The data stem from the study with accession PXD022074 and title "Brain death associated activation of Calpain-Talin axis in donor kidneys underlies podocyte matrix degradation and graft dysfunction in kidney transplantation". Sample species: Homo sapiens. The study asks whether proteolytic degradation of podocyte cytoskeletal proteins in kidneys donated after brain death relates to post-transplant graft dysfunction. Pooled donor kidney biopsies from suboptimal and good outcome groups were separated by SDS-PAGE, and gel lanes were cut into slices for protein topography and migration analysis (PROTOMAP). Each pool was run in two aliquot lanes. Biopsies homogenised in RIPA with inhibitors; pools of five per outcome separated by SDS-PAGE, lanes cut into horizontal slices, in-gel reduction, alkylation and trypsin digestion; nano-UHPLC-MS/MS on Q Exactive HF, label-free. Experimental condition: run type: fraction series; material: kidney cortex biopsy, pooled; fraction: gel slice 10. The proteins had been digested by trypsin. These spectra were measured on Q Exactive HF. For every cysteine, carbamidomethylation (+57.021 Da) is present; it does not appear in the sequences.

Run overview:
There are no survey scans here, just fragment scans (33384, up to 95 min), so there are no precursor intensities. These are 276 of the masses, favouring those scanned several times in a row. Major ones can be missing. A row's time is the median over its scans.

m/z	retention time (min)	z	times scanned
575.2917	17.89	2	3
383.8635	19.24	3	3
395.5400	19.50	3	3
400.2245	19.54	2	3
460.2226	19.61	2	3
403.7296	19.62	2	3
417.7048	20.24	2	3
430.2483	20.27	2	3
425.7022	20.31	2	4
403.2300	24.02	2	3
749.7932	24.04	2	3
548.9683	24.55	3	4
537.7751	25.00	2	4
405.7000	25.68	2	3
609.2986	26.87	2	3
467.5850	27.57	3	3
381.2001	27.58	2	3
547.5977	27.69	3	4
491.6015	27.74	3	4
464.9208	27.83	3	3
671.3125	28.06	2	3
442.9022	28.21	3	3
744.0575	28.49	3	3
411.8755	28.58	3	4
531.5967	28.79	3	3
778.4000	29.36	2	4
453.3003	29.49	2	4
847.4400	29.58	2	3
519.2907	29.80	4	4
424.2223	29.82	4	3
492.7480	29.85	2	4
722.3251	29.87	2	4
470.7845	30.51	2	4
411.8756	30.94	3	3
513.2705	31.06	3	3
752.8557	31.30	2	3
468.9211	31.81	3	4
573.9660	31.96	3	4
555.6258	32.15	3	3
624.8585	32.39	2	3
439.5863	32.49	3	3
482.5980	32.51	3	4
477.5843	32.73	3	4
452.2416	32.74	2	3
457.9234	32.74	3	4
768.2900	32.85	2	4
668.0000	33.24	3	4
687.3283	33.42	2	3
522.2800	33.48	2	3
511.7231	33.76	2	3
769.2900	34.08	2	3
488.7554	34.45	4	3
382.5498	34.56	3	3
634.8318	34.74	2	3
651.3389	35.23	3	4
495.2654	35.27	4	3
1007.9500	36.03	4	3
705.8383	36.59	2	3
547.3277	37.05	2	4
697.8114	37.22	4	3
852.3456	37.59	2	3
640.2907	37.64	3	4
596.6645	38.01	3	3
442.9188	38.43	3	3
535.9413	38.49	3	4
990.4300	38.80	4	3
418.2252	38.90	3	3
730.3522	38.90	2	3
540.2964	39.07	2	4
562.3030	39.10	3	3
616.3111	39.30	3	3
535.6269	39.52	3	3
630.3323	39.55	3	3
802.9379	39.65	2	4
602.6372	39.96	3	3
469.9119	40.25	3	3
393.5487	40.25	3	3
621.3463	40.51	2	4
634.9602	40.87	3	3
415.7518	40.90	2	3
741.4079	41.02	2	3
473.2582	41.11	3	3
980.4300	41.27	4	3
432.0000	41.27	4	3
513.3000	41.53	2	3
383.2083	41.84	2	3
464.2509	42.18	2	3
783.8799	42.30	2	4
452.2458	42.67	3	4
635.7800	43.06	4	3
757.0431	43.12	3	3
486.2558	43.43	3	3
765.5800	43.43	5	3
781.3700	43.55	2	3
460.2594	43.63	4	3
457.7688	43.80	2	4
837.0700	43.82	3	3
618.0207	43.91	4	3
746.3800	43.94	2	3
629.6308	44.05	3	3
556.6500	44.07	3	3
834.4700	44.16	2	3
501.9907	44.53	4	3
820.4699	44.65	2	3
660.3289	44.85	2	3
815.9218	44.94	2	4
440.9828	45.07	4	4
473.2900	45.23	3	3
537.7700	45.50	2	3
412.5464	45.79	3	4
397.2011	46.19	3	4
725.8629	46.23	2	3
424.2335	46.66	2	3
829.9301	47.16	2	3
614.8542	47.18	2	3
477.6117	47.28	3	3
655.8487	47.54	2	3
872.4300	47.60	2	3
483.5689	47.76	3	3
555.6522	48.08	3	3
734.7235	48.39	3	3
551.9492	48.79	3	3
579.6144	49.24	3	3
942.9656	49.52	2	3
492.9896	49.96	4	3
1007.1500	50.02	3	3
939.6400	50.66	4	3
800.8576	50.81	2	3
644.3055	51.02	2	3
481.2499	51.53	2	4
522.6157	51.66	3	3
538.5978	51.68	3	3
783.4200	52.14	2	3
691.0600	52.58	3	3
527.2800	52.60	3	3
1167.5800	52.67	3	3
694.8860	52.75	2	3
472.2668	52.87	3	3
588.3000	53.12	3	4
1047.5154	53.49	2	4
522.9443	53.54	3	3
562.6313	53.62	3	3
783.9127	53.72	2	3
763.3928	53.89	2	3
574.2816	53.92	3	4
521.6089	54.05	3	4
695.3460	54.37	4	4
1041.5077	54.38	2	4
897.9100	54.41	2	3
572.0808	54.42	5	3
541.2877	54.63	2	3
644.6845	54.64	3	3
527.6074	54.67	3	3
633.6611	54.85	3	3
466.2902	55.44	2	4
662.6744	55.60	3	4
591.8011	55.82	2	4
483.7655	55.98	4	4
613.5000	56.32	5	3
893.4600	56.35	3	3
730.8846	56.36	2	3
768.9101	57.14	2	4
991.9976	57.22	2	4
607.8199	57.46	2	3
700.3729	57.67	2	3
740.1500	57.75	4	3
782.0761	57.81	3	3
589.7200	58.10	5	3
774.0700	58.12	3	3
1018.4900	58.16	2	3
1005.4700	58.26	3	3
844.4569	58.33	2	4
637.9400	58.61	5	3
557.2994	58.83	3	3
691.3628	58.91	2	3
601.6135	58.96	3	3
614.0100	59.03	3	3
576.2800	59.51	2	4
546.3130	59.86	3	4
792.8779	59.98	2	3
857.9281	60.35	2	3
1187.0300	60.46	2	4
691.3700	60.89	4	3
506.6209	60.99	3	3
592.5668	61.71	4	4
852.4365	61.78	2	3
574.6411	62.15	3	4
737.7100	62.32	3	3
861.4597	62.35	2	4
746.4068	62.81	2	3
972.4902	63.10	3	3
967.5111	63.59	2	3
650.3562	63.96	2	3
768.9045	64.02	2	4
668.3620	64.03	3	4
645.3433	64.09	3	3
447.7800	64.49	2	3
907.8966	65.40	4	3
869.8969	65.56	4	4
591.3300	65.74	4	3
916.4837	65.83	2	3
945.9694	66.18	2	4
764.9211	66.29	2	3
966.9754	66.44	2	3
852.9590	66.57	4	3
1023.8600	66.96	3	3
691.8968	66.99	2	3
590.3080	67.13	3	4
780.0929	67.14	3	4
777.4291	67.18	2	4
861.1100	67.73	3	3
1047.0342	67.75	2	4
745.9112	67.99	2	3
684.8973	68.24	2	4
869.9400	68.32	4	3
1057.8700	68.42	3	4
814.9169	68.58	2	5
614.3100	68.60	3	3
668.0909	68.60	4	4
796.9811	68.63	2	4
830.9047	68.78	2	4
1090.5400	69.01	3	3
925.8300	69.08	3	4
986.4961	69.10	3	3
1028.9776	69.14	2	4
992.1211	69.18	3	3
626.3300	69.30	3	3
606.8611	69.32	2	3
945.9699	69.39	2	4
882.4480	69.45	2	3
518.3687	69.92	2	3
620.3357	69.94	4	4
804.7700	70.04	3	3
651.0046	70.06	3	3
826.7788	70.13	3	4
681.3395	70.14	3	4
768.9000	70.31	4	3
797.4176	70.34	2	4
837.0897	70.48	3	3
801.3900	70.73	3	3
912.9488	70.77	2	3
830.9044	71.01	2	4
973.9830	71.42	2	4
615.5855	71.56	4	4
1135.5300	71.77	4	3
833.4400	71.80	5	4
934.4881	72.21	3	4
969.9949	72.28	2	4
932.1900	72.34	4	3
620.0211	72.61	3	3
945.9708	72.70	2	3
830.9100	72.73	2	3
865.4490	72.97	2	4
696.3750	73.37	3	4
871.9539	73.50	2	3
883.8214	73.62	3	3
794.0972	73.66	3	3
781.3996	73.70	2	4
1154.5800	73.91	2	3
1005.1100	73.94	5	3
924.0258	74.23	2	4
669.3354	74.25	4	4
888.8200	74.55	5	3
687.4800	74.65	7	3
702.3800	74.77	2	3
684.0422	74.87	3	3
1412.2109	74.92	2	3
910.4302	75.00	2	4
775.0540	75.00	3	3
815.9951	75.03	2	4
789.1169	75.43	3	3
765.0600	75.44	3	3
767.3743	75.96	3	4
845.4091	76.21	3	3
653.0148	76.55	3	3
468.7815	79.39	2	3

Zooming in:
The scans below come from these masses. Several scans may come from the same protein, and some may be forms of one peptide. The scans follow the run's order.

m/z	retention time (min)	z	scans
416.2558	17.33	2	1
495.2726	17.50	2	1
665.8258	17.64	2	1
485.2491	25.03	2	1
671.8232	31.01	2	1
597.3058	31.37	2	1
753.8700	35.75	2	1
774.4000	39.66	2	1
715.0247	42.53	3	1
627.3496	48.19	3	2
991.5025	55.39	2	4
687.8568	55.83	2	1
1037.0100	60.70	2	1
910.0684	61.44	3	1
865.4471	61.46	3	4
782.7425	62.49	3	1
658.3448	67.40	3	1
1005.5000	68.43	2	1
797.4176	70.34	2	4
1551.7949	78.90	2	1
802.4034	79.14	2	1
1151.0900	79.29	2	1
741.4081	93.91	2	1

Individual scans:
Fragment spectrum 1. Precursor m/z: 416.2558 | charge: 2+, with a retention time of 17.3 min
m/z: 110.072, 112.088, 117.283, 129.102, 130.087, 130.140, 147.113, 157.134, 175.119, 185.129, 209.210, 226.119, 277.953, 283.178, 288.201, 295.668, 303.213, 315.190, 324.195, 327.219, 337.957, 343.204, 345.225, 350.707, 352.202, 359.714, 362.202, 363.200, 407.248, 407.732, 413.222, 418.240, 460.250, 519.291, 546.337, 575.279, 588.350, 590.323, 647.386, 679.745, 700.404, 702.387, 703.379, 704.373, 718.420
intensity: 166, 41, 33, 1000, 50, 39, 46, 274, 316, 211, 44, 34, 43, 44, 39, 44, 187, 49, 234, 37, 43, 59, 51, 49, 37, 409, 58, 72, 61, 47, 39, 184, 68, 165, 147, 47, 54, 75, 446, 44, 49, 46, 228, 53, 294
Peak assignments: y1 +K 147.11, y2 +R 303.21, y3 +D 418.24, y4 +K 546.34, y5 +T 647.39, y5^2 324.20, y6 +A 718.42, y6^2 359.71, b2 +IA 185.13, b6^2 343.20, y1-H2O 129.10, y1-NH3 130.09, y5-H2O^2 315.19, y6-H2O 700.40, y6-H2O^2 350.71, a2 157.13, parent-H2O^2 407.25, R-NH3 immonium 112.09
Proposed peptides:
1. IATKDRK 0.99

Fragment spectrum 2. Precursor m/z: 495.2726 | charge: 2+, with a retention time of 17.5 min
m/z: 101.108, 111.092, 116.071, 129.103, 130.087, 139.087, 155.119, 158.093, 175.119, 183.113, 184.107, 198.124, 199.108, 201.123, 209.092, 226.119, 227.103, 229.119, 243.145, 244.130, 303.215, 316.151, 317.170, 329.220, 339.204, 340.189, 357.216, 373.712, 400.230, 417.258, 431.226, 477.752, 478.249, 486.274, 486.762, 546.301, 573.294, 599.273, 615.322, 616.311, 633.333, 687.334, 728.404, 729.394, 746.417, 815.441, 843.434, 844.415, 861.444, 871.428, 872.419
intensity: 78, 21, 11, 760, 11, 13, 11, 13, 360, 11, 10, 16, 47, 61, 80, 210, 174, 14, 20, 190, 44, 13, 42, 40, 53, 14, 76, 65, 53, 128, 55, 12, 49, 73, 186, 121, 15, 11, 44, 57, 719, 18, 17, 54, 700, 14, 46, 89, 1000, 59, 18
Peak assignments: y1 +R 175.12, y2 +K 303.22, y3 +N 417.26, y4 +E 546.30, y5 +S 633.33, y5^2 317.17, y6 +I 746.42, y6^2 373.71, y7 +D 861.44, y7^2 431.23, b2 +KD 244.13, b3 +I 357.22, b5 +SE 573.29, b6 +N 687.33, y1-NH3 158.09, y3-NH3 400.23, y5-H2O 615.32, y5-NH3 616.31, y6-H2O 728.40, y6-NH3 729.39, y7-H2O 843.43, y7-NH3 844.42, b2-H2O 226.12, b2-NH3 227.10, b3-H2O 339.20, b3-NH3 340.19, a1 101.11, a3 329.22, parent-H2O^2 486.27, parent-NH3^2 486.76, internal-IS-H2O 183.11, internal-IS 201.12, internal-DI 229.12, internal-NK 243.15, internal-DIS 316.15
Proposed peptides:
1. KDISENKR 0.99

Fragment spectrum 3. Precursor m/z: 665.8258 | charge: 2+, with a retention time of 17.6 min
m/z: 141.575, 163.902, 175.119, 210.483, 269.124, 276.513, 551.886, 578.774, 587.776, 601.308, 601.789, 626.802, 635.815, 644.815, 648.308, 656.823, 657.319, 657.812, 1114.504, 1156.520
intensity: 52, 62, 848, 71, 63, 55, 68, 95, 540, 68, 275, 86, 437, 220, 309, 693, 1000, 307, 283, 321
Peak assignments: nothing assigned
Proposed peptides: no peptide assigned

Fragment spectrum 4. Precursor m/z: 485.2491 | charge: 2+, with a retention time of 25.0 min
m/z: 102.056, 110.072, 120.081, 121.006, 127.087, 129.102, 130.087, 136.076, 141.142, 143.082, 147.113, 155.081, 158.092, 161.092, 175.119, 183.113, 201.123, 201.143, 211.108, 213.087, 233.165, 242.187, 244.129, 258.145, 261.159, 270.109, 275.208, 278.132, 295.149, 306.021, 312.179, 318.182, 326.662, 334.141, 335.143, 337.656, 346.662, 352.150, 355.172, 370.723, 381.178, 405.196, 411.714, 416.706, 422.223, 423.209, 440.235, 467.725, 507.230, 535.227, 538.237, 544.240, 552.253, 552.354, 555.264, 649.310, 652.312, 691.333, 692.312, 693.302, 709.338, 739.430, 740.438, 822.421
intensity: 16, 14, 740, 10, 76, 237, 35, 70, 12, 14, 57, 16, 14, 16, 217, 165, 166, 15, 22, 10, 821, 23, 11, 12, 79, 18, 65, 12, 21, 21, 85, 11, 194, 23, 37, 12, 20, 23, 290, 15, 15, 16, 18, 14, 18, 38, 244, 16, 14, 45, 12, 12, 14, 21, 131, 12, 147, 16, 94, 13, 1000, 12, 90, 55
Peak assignments: y1 +R 175.12, y2 +H 312.18, y3 +Q 440.24, y4 +D 555.26, y4^2 278.13, y5 +P 652.31, y5^2 326.66, y6 +G 709.34, y6^2 355.17, y7 +I 822.42, y7^2 411.71, b2 +FI 261.16, b3 +G 318.18, y1-NH3 158.09, y2-NH3 295.15, y3-H2O 422.22, y3-NH3 423.21, y4-NH3 538.24, y6-H2O 691.33, y6-NH3 692.31, y6-NH3^2 346.66, a2 233.17, internal-GP-CO 127.09, internal-GP 155.08, internal-PD 213.09, internal-GPD 270.11, H immonium 110.07, F immonium 120.08
Proposed peptides:
1. FIGPDQHR 0.99

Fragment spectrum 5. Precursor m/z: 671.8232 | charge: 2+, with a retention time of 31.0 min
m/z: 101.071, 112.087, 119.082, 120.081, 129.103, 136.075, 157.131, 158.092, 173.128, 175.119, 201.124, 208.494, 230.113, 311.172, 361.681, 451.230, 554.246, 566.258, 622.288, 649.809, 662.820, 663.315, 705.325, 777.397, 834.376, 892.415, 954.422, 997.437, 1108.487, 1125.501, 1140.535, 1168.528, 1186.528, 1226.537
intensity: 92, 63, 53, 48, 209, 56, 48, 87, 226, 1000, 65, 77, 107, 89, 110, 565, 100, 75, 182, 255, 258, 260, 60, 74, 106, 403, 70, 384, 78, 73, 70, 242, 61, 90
Peak assignments: y1 +R 175.12, y3 +FE 451.23, y4 +D 566.26, y5^2 +R 361.68, y9^2 622.29, b2 +VT 201.12, b6 777.40, b7 +D 892.42, b9 +FE 1168.53, y1-NH3 158.09, y5-NH3 705.33, y6-NH3 834.38, y7-NH3 997.44, y8-NH3 1125.50, y9-NH3 1226.54, b3-H2O 311.17, a2 173.13, a9 1140.54, parent-H2O^2 662.82, parent-NH3^2 663.32, internal-TQ 230.11, Q immonium 101.07, R-NH3 immonium 112.09, F immonium 120.08, Y immonium 136.08
Proposed peptides:
1. VTQYERDFER 0.99

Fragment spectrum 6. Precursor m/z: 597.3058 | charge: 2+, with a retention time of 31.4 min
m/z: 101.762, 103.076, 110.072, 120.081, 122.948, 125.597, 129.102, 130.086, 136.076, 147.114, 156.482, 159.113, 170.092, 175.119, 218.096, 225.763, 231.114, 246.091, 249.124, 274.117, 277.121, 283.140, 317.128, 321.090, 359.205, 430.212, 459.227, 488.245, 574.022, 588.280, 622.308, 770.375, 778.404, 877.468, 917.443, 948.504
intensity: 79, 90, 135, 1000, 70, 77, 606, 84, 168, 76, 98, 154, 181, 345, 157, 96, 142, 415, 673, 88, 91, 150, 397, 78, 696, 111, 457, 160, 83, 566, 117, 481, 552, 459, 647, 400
Peak assignments: y1 +R 175.12, y6 622.31, y8 +GV 778.40, y9 +V 877.47, y10 +A 948.50, b2 +NM 246.09, b3 +A 317.13, a2 218.10
Proposed peptides:
1. NMAVGVTSTASR 0.90

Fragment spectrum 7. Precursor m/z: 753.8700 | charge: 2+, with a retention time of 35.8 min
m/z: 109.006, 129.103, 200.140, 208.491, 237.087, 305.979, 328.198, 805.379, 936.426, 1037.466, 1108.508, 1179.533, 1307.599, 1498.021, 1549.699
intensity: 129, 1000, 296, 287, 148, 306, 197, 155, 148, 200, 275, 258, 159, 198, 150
Peak assignments: y6 805.38, y7 +M 936.43, y8 +T 1037.47, y9 +A 1108.51, y10 +A 1179.53, y11 +Q 1307.60, b2 +AK 200.14, b3 +Q 328.20
Proposed peptides:
1. AKQAATMSEVEWR 0.99

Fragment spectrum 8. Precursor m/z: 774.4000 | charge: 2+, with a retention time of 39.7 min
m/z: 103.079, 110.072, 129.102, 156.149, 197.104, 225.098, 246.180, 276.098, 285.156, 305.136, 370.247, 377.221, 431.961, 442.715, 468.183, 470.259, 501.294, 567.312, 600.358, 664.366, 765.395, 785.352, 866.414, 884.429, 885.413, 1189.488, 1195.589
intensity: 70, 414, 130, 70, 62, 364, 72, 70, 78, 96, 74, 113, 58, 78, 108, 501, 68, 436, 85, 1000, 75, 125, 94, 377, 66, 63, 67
Peak assignments: y4 470.26, y5 +P 567.31, y6 +P 664.37, b2 +HS 225.10, b4 +QN[Deamidated] 468.18, b7 +GFI 785.35, b8 +V 884.43, b8^2 442.72, y1-H2O 129.10, b8-H2O 866.41, a2 197.10, parent-H2O^2 765.40, H immonium 110.07
Proposed peptides:
1. HSQN[Deamidated]GFIVPPPPEK 0.85
2. something unlisted 0.15

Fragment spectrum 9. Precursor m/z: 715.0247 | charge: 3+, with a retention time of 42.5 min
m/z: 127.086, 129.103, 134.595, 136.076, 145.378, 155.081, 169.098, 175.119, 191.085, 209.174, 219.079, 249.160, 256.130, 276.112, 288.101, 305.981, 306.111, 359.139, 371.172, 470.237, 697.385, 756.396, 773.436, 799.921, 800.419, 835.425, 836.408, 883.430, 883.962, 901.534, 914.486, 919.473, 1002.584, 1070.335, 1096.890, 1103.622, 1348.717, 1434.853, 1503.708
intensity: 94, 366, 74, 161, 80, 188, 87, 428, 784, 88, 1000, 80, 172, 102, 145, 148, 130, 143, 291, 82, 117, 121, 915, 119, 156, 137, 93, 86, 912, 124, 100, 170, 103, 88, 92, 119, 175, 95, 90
Peak assignments: y1 +R 175.12, y7 773.44, y8 +K 901.53, y9 +T 1002.58, y10 +T 1103.62, y13 +GST 1348.72, y14^2 +Y 756.40, y15^2 +S 799.92, y16^2 +A 835.43, y17^2 +P 883.96, y18^2 +A 919.47, b2 +M[Oxidation]A 219.08, b3 +S 306.11, b2-CH4SO 155.08, b3-H2O 288.10, b4-H2O 359.14, a2 191.09, internal-AP 169.10, internal-SAP 256.13, Y immonium 136.08, y15^2 isotope 800.42
Proposed peptides:
1. M[Oxidation]ASAPASYGSTTTKPMGLLSR 0.99

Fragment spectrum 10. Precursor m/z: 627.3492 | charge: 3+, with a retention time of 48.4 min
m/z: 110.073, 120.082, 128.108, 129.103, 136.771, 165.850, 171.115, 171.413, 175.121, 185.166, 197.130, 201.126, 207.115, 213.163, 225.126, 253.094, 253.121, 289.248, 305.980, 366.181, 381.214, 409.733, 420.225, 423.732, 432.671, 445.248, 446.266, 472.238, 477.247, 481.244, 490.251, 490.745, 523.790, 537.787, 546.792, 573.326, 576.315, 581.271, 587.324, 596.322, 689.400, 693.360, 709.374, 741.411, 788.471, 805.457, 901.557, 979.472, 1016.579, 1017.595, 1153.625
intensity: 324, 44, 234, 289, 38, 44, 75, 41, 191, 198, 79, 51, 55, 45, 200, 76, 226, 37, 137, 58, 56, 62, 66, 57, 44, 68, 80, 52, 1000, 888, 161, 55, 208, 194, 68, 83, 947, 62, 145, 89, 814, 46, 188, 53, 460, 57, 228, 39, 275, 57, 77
Peak assignments: y1 +R 175.12, y4 +GST 420.23, y5 +G 477.25, y6 +V 576.32, y7 +L 689.40, y8 +V 788.47, y9 +I 901.56, y10 +D 1016.58, y11 +H 1153.63, y14^2 +SQI 741.41, y15^2 +K 805.46, b8^2 490.25, b9^2 +I 546.79, b10^2 +V 596.32, b2-H2O 253.12, b3-H2O 381.21, b7-H2O^2 423.73, b8-H2O^2 481.24, b9-H2O^2 537.79, b10-H2O^2 587.32, a1 128.11, internal-IV-CO 185.17, internal-IV 213.16, internal-HD 253.09, internal-IHD 366.18, H immonium 110.07
Proposed peptides:
1. [Acetyl]-LDKSQIHDIVLVGGSTR 0.75
2. something unlisted 0.25

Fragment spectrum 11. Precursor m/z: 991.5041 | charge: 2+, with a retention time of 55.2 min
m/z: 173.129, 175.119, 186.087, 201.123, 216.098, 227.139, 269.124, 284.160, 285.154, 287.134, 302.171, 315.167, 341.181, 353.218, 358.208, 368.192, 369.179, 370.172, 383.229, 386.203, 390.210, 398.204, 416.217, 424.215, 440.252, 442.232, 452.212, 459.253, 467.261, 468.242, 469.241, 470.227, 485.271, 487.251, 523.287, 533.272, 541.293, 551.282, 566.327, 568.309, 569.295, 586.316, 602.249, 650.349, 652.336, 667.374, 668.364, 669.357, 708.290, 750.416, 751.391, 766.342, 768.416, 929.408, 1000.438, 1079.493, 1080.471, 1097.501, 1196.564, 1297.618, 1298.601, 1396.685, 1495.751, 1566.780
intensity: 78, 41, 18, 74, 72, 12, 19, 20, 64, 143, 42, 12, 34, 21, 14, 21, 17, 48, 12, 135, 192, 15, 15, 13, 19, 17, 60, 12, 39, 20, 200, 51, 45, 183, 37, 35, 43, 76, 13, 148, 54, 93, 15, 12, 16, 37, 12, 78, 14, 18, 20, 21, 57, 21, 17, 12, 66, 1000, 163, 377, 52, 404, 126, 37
Peak assignments: y1 +R 175.12, y3 +SQ 390.21, y6 +FND 766.34, y7 +Y 929.41, y8 +A 1000.44, y9 +P 1097.50, y10 +V 1196.56, y11 +T 1297.62, y12 +V 1396.69, y13 +V 1495.75, y14 +A 1566.78, b2 +TV 201.12, b3 +T 302.17, b4 +N 416.22, b5 +A 487.25, b6 +V 586.32, y5-NH3 602.25, y9-H2O 1079.49, y9-NH3 1080.47, b3-H2O 284.16, b4-H2O 398.20, b5-H2O 469.24, b5-NH3 470.23, b6-H2O 568.31, b6-NH3 569.30, b7-H2O 667.37, b7-NH3 668.36, b8-H2O 768.42, a2 173.13, a5 459.25, internal-NA 186.09, internal-TN 216.10, internal-TNA-H2O 269.12, internal-NAV 285.15, internal-TNA 287.13, internal-VTN 315.17, internal-VTNA 386.20
Proposed peptides:
1. TVTNAVVTVPAYFNDSQR 0.99

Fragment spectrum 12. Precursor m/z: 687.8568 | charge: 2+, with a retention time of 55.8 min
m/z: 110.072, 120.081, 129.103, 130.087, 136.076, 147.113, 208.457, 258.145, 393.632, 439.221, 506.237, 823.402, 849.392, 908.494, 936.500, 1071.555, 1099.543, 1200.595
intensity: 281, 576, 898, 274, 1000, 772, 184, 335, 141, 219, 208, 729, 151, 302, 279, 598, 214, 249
Peak assignments: y1 +K 147.11, y3 +YE 439.22, y9 1071.56, b4 506.24, b7 +FLG 823.40, b8 +L 936.50, b9 +Y 1099.54, y1-H2O 129.10, y1-NH3 130.09, y2-H2O 258.15, y10-H2O 1200.60, F immonium 120.08, Y immonium 136.08
Proposed peptides:
1. RFSDFLGLYEK 0.99

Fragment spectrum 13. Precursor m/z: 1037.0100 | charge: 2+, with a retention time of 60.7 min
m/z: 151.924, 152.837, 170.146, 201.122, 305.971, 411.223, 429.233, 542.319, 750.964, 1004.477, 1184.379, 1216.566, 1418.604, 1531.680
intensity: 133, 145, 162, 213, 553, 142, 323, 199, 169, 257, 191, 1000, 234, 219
Peak assignments: y9 1004.48, y11 +PD 1216.57, y13 +SD 1418.60, y14 +I 1531.68, b2 +SL 201.12, b4 +LD 429.23, b5 +I 542.32, b4-H2O 411.22
Proposed peptides:
1. SLLDIISDPDAGTPEDKMR 0.90

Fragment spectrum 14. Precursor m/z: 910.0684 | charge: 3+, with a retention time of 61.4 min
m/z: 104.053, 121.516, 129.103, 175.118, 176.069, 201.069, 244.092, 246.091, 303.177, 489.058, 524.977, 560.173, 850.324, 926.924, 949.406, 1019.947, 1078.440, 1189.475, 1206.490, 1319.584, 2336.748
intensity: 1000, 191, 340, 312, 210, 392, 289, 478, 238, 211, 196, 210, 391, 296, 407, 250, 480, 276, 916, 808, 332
Peak assignments: y1 +R 175.12, y2 +Q 303.18, y6 850.32, y7 +V 949.41, y8 +E 1078.44, y9 +Q 1206.49, y10 +L 1319.58, y14^2 926.92, y15^2 +W 1019.95, b2 +MN 246.09, y9-NH3 1189.48, b5-NH3 560.17, internal-NE 244.09, M immonium 104.05
Proposed peptides:
1. MNESDIWFEEKLQEVECEEQR 0.99

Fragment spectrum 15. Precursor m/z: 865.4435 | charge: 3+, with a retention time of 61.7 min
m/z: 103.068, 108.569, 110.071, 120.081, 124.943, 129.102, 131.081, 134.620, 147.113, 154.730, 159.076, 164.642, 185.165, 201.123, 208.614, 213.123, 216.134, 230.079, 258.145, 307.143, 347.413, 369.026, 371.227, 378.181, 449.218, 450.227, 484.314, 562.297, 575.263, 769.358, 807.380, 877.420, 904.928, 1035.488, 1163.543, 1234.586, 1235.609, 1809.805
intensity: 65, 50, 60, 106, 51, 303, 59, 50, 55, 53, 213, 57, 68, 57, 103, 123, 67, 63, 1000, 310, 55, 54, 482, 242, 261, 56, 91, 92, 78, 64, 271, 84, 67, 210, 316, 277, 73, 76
Peak assignments: y1 +K 147.11, y2 +C 307.14, y3 +A 378.18, y4 +A 449.22, y5 +L 562.30, y7 +NM 807.38, y9 +DI 1035.49, y11 +GA 1163.54, y12 +A 1234.59, y17^2 904.93, b2 +SA 159.08, b3 +V 258.15, b4 +L 371.23, b5 +I 484.31, y1-H2O 129.10, a2 131.08, internal-IS 201.12, internal-SK 216.13, internal-PGCFI 575.26, F immonium 120.08
Proposed peptides:
1. SAVLISSKPGCFIAGADINMLAACK 0.99

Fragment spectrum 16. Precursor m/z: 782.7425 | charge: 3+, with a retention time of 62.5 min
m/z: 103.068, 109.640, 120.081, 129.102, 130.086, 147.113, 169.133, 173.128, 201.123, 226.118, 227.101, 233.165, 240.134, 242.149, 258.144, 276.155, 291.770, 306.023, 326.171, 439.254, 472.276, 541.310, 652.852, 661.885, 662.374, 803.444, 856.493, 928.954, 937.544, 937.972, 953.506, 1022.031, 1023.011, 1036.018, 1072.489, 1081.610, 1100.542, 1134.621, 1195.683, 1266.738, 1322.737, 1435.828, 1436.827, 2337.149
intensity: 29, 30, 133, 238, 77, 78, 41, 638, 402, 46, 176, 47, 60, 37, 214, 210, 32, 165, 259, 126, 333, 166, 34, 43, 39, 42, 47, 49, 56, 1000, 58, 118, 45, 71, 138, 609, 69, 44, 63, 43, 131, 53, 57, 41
Peak assignments: nothing assigned
Proposed peptides: no reliable match

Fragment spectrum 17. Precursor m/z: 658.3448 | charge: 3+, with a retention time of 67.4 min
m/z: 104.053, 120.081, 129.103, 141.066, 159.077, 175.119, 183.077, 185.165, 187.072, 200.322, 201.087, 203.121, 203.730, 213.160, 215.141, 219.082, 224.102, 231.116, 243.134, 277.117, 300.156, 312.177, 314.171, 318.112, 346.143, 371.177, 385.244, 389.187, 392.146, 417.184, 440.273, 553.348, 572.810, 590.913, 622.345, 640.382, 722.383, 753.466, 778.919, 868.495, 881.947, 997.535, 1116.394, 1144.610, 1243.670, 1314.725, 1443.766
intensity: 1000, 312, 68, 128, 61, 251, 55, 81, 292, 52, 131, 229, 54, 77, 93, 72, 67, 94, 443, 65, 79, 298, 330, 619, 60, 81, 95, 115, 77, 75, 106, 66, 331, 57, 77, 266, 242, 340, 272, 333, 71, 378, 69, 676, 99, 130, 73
Peak assignments: y1 +R 175.12, y2 +H 312.18, y3 +K 440.27, y4 +L 553.35, y5 +S 640.38, y6 +L 753.47, y7 +D 868.50, y8 +E 997.54, y9 +F 1144.61, y9^2 572.81, y10 +V 1243.67, y10^2 622.35, y11 +A 1314.73, y12 +E 1443.77, y12^2 722.38, y13^2 +I 778.92, b2 +AD 187.07, b3 +M 318.11, b4 +V 417.18, a2 159.08, a4 389.19, internal-EA-H2O 183.08, internal-VI-CO 185.17, internal-EA 201.09, internal-MV-CO 203.12, internal-VI 213.16, internal-IE-CO 215.14, internal-MV 231.12, internal-IE 243.13, internal-FE 277.12, internal-EAV 300.16, internal-IEA 314.17, internal-DMV 346.14, internal-FED 392.15, M immonium 104.05, F immonium 120.08
Proposed peptides:
1. ADMVIEAVFEDLSLKHR 0.99

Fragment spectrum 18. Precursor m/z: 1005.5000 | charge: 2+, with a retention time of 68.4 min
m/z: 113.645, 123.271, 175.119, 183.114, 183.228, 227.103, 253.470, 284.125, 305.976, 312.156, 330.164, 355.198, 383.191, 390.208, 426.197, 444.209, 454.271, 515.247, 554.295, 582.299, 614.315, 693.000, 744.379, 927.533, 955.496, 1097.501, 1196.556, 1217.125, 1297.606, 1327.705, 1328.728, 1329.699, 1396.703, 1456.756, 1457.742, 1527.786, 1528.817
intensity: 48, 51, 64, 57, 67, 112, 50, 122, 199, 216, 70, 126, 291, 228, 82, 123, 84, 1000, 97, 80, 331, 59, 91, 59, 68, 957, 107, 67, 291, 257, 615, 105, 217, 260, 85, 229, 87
Against scan 11, this peptide measures about 27.99 Da heavier. The peaks in common include scan 11's y1, y3, y9, y10, y11 and y12. Shifted by that mass: scan 11's b3 to 330.16, b4 to 444.21, b5 to 515.25, b6 to 614.32.
Peak assignments: y1 +R 175.12, y3 +SQ 390.21, y9 1097.50, y10 +V 1196.56, y11 +T 1297.61, y12 +V 1396.70, b3 +[Formyl]-TVT 330.16, b4 +N 444.21, b5 +A 515.25, b6 +V 614.32, b3-H2O 312.16, b4-H2O 426.20
Proposed peptides:
1. [Formyl]-TVTNAVVTVPAYFNDSQR 0.90

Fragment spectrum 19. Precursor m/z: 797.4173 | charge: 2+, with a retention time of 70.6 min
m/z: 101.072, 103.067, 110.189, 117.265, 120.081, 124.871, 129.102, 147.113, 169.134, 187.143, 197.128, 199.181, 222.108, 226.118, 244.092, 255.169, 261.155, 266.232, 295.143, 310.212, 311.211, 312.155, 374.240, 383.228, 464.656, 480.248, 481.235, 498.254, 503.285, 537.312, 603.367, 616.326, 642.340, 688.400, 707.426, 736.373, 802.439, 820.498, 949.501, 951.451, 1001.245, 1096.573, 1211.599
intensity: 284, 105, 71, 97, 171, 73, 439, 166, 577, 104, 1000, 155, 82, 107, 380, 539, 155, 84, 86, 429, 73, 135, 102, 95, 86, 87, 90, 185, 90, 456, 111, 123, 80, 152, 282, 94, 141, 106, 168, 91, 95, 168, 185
Peak assignments: y1 +K 147.11, y2 +N 261.16, y3 +L 374.24, y4 +E 503.29, y6 +GK 688.40, y7 +N 802.44, y8 +F 949.50, y9 +F 1096.57, y10 +D 1211.60, b2 +[Formyl]-LL 255.17, b3 +Q 383.23, b4 +D 498.25, y1-H2O 129.10, b4-H2O 480.25, b4-NH3 481.24, Q immonium 101.07, F immonium 120.08
Proposed peptides:
1. [Formyl]-LLQDFFNGKELNK 0.80
2. something unlisted 0.20

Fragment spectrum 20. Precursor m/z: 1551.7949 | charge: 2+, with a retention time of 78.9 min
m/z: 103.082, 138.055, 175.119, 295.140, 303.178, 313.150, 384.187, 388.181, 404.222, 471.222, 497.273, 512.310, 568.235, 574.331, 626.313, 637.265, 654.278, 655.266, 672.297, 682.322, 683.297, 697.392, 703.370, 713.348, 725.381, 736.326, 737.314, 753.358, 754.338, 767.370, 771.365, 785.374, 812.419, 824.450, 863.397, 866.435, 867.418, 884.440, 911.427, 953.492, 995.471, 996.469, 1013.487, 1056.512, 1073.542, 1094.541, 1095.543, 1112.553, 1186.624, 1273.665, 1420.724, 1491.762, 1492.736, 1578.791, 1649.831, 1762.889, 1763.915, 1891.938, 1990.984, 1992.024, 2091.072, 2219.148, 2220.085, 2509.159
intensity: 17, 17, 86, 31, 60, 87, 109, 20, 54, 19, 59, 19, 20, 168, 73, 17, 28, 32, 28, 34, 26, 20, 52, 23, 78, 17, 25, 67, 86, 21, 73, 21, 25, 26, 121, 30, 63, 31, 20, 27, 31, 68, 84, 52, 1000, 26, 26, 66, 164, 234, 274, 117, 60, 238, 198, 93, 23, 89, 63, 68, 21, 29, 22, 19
Peak assignments: y1 +R 175.12, y2 +Q 303.18, y3 +T 404.22, y5 +GL 574.33, y6 +E 703.37, y7 +C 863.40, y9 +PI 1073.54, y10 +L 1186.62, y11 +S 1273.67, y12 +F 1420.72, y13 +A 1491.76, y14 +S 1578.79, y15 +A 1649.83, y16 +L 1762.89, y17 +E 1891.94, y20 +EVV 2219.15, b4 388.18, b8 771.37, b9 +I 884.44, b10 +E 1013.49, b11 +V 1112.55, y9-NH3 1056.51, b7-H2O 682.32, b7-NH3 683.30, b8-H2O 753.36, b8-NH3 754.34, b9-H2O 866.44, b9-NH3 867.42, b10-H2O 995.47, b10-NH3 996.47, b11-H2O 1094.54, b11-NH3 1095.54, internal-PSQ-H2O 295.14, internal-PSQ 313.15, internal-PSQA 384.19, internal-PSQAI 497.27, internal-PSQAIE 626.31
Proposed peptides:
1. VSNSPSQAIEVVELASAFSLPICEGLTQR 0.99

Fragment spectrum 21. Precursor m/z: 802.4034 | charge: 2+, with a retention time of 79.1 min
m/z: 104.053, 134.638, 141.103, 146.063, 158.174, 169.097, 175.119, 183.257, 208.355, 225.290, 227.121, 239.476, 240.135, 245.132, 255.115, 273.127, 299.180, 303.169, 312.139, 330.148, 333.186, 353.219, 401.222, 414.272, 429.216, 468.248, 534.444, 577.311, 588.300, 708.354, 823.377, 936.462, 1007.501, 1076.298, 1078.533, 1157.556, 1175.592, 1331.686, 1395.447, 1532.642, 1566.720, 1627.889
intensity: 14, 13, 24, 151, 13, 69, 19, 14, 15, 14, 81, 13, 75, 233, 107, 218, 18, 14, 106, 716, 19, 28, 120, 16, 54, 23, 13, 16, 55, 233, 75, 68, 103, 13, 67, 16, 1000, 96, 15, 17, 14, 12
Peak assignments: y1 +R 175.12, y3 +TG 333.19, y5 +ML 577.31, y6 +M 708.35, y7 +D 823.38, y8 +L 936.46, y9 +A 1007.50, y10 +A 1078.53, y11 +P 1175.59, y11^2 588.30, y13 +GV 1331.69, b2 +[Delta:H(2)C(2)]-M[Oxidation]V 273.13, b3 +G 330.15, b4 +V 429.22, b2-H2O 255.12, b3-H2O 312.14, a1 146.06, a2 245.13, a4 401.22, internal-PA-CO 141.10, internal-PA 169.10, internal-PAA 240.14, internal-VGVP 353.22, internal-PAALD 468.25, M immonium 104.05
Proposed peptides:
1. [Delta:H(2)C(2)]-M[Oxidation]VGVPAALDMMLTGR 0.85
2. something unlisted 0.15

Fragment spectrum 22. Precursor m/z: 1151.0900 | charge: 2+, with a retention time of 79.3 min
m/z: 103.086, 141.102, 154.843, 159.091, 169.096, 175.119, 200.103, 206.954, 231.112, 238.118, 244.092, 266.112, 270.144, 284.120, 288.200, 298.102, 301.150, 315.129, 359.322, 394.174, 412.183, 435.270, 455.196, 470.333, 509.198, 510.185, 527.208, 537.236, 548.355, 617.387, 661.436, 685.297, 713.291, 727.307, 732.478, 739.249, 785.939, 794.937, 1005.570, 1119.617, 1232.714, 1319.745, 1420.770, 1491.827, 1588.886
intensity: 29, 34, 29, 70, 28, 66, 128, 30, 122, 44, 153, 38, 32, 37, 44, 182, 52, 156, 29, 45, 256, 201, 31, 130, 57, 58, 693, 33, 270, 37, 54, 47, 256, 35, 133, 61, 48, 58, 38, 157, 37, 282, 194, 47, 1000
Peak assignments: y1 +R 175.12, y2 +L 288.20, y3 +F 435.27, y4 +L 548.36, y5 +I 661.44, y6 +A 732.48, y9 +NCI 1119.62, y10 +L 1232.71, y11 +S 1319.75, y13 +AT 1491.83, y14 +P 1588.89, y14^2 794.94, b3 +[Gln->pyro-Glu]-QTA 284.12, b4 +Q 412.18, b5 +D 527.21, b6 +W 713.29, y14-H2O^2 785.94, b3-H2O 266.11, b4-H2O 394.17, b5-H2O 509.20, b5-NH3 510.19, internal-PA-CO 141.10, internal-PA 169.10, internal-AQ 200.10, internal-QD 244.09, internal-PAT 270.14, internal-TAQ 301.15, internal-AQD 315.13, W immonium 159.09
Proposed peptides:
1. [Gln->pyro-Glu]-QTAQDWPATSLNCIAILFLR 0.99

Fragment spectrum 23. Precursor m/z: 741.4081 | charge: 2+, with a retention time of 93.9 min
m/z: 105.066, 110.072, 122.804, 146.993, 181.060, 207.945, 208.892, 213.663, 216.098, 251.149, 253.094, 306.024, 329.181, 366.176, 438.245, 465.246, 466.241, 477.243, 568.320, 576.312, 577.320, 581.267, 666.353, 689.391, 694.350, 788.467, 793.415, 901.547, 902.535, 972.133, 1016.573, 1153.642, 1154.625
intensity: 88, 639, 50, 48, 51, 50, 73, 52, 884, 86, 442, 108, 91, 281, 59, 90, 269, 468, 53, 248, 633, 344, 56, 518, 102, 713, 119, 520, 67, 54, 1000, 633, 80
Peak assignments: y5 477.24, y6 +V 576.31, y7 +L 689.39, y8 +V 788.47, y9 +I 901.55, y10 +D 1016.57, y11 +H 1153.64, y11^2 577.32, b2 +SQ 216.10, b3 +I 329.18, b4 +H 466.24, b5 +D 581.27, b6 +I 694.35, b7 +V 793.42, y11-H2O^2 568.32, a4 438.25, a6 666.35, internal-IH 251.15, internal-HD 253.09, internal-IHD 366.18, internal-HDIV 465.25, H immonium 110.07
Proposed peptides:
1. SQIHDIVLVGGSTR 0.99

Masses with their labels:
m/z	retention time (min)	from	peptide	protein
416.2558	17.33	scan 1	IATKDRK	HADHA
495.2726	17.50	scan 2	KDISENKR	HSPA8
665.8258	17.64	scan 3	unlabelled	-
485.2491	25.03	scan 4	FIGPDQHR	PTCD3
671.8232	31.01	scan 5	VTQYERDFER	SNX1
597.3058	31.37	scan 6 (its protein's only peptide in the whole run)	NMAVGVTSTASR	SLC22A4 (rests on one peptide)
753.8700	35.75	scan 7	AKQAATMSEVEWR	SRP68
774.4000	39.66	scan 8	HSQN[Deamidated]GFIVPPPPEK	SNX1
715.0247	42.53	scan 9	M[Oxidation]ASAPASYGSTTTKPMGLLSR	SCFD1
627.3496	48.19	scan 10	[Acetyl]-LDKSQIHDIVLVGGSTR (uncertain)	HSPA8, if the peptide is right
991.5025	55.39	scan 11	TVTNAVVTVPAYFNDSQR	HSPA8
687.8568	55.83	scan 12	RFSDFLGLYEK	SNX1
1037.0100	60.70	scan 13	SLLDIISDPDAGTPEDKMR	SCFD1
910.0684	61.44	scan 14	MNESDIWFEEKLQEVECEEQR	SNX1
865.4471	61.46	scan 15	SAVLISSKPGCFIAGADINMLAACK	HADHA
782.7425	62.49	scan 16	unlabelled	-
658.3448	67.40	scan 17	ADMVIEAVFEDLSLKHR	HADHA
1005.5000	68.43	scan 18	[Formyl]-TVTNAVVTVPAYFNDSQR	HSPA8
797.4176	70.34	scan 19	[Formyl]-LLQDFFNGKELNK (uncertain)	HSPA8 (or a close relative), if the peptide is right
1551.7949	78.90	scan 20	VSNSPSQAIEVVELASAFSLPICEGLTQR	PTCD3
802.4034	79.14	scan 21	[Delta:H(2)C(2)]-M[Oxidation]VGVPAALDMMLTGR	HADHA
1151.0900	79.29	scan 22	[Gln->pyro-Glu]-QTAQDWPATSLNCIAILFLR	PTCD3
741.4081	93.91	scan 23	SQIHDIVLVGGSTR	HSPA8

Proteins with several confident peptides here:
- Scans 1, 15, 17 and 21: 4 peptides of Trifunctional enzyme subunit alpha, mitochondrial (HADHA, P40939). These scans cover residues 87-111, 160-166, 191-205 and 441-457 of its 763 residues.
- Scans 2, 11, 18 and 23: 3 peptides of Heat shock cognate 71 kDa protein (HSPA8, P11142). These scans cover residues 138-155, 251-258 and 329-342 of its 646 residues. Scans 10 and 19 may belong here too.
- Scans 4, 20 and 22: 3 peptides of Small ribosomal subunit protein mS39 (PTCD3, Q96EY7). These scans cover residues 447-454, 566-585 and 620-648 of its 689 residues.
- Scans 5, 8, 12 and 14: 4 peptides of Sorting nexin-1 (SNX1, Q13596). These scans cover residues 186-196, 201-214, 302-322 and 460-469 of its 522 residues.
- Scans 9 and 13: 2 peptides of Sec1 family domain-containing protein 1 (SCFD1, Q8WVM8). These scans cover residues 437-455 and 502-522 of its 642 residues.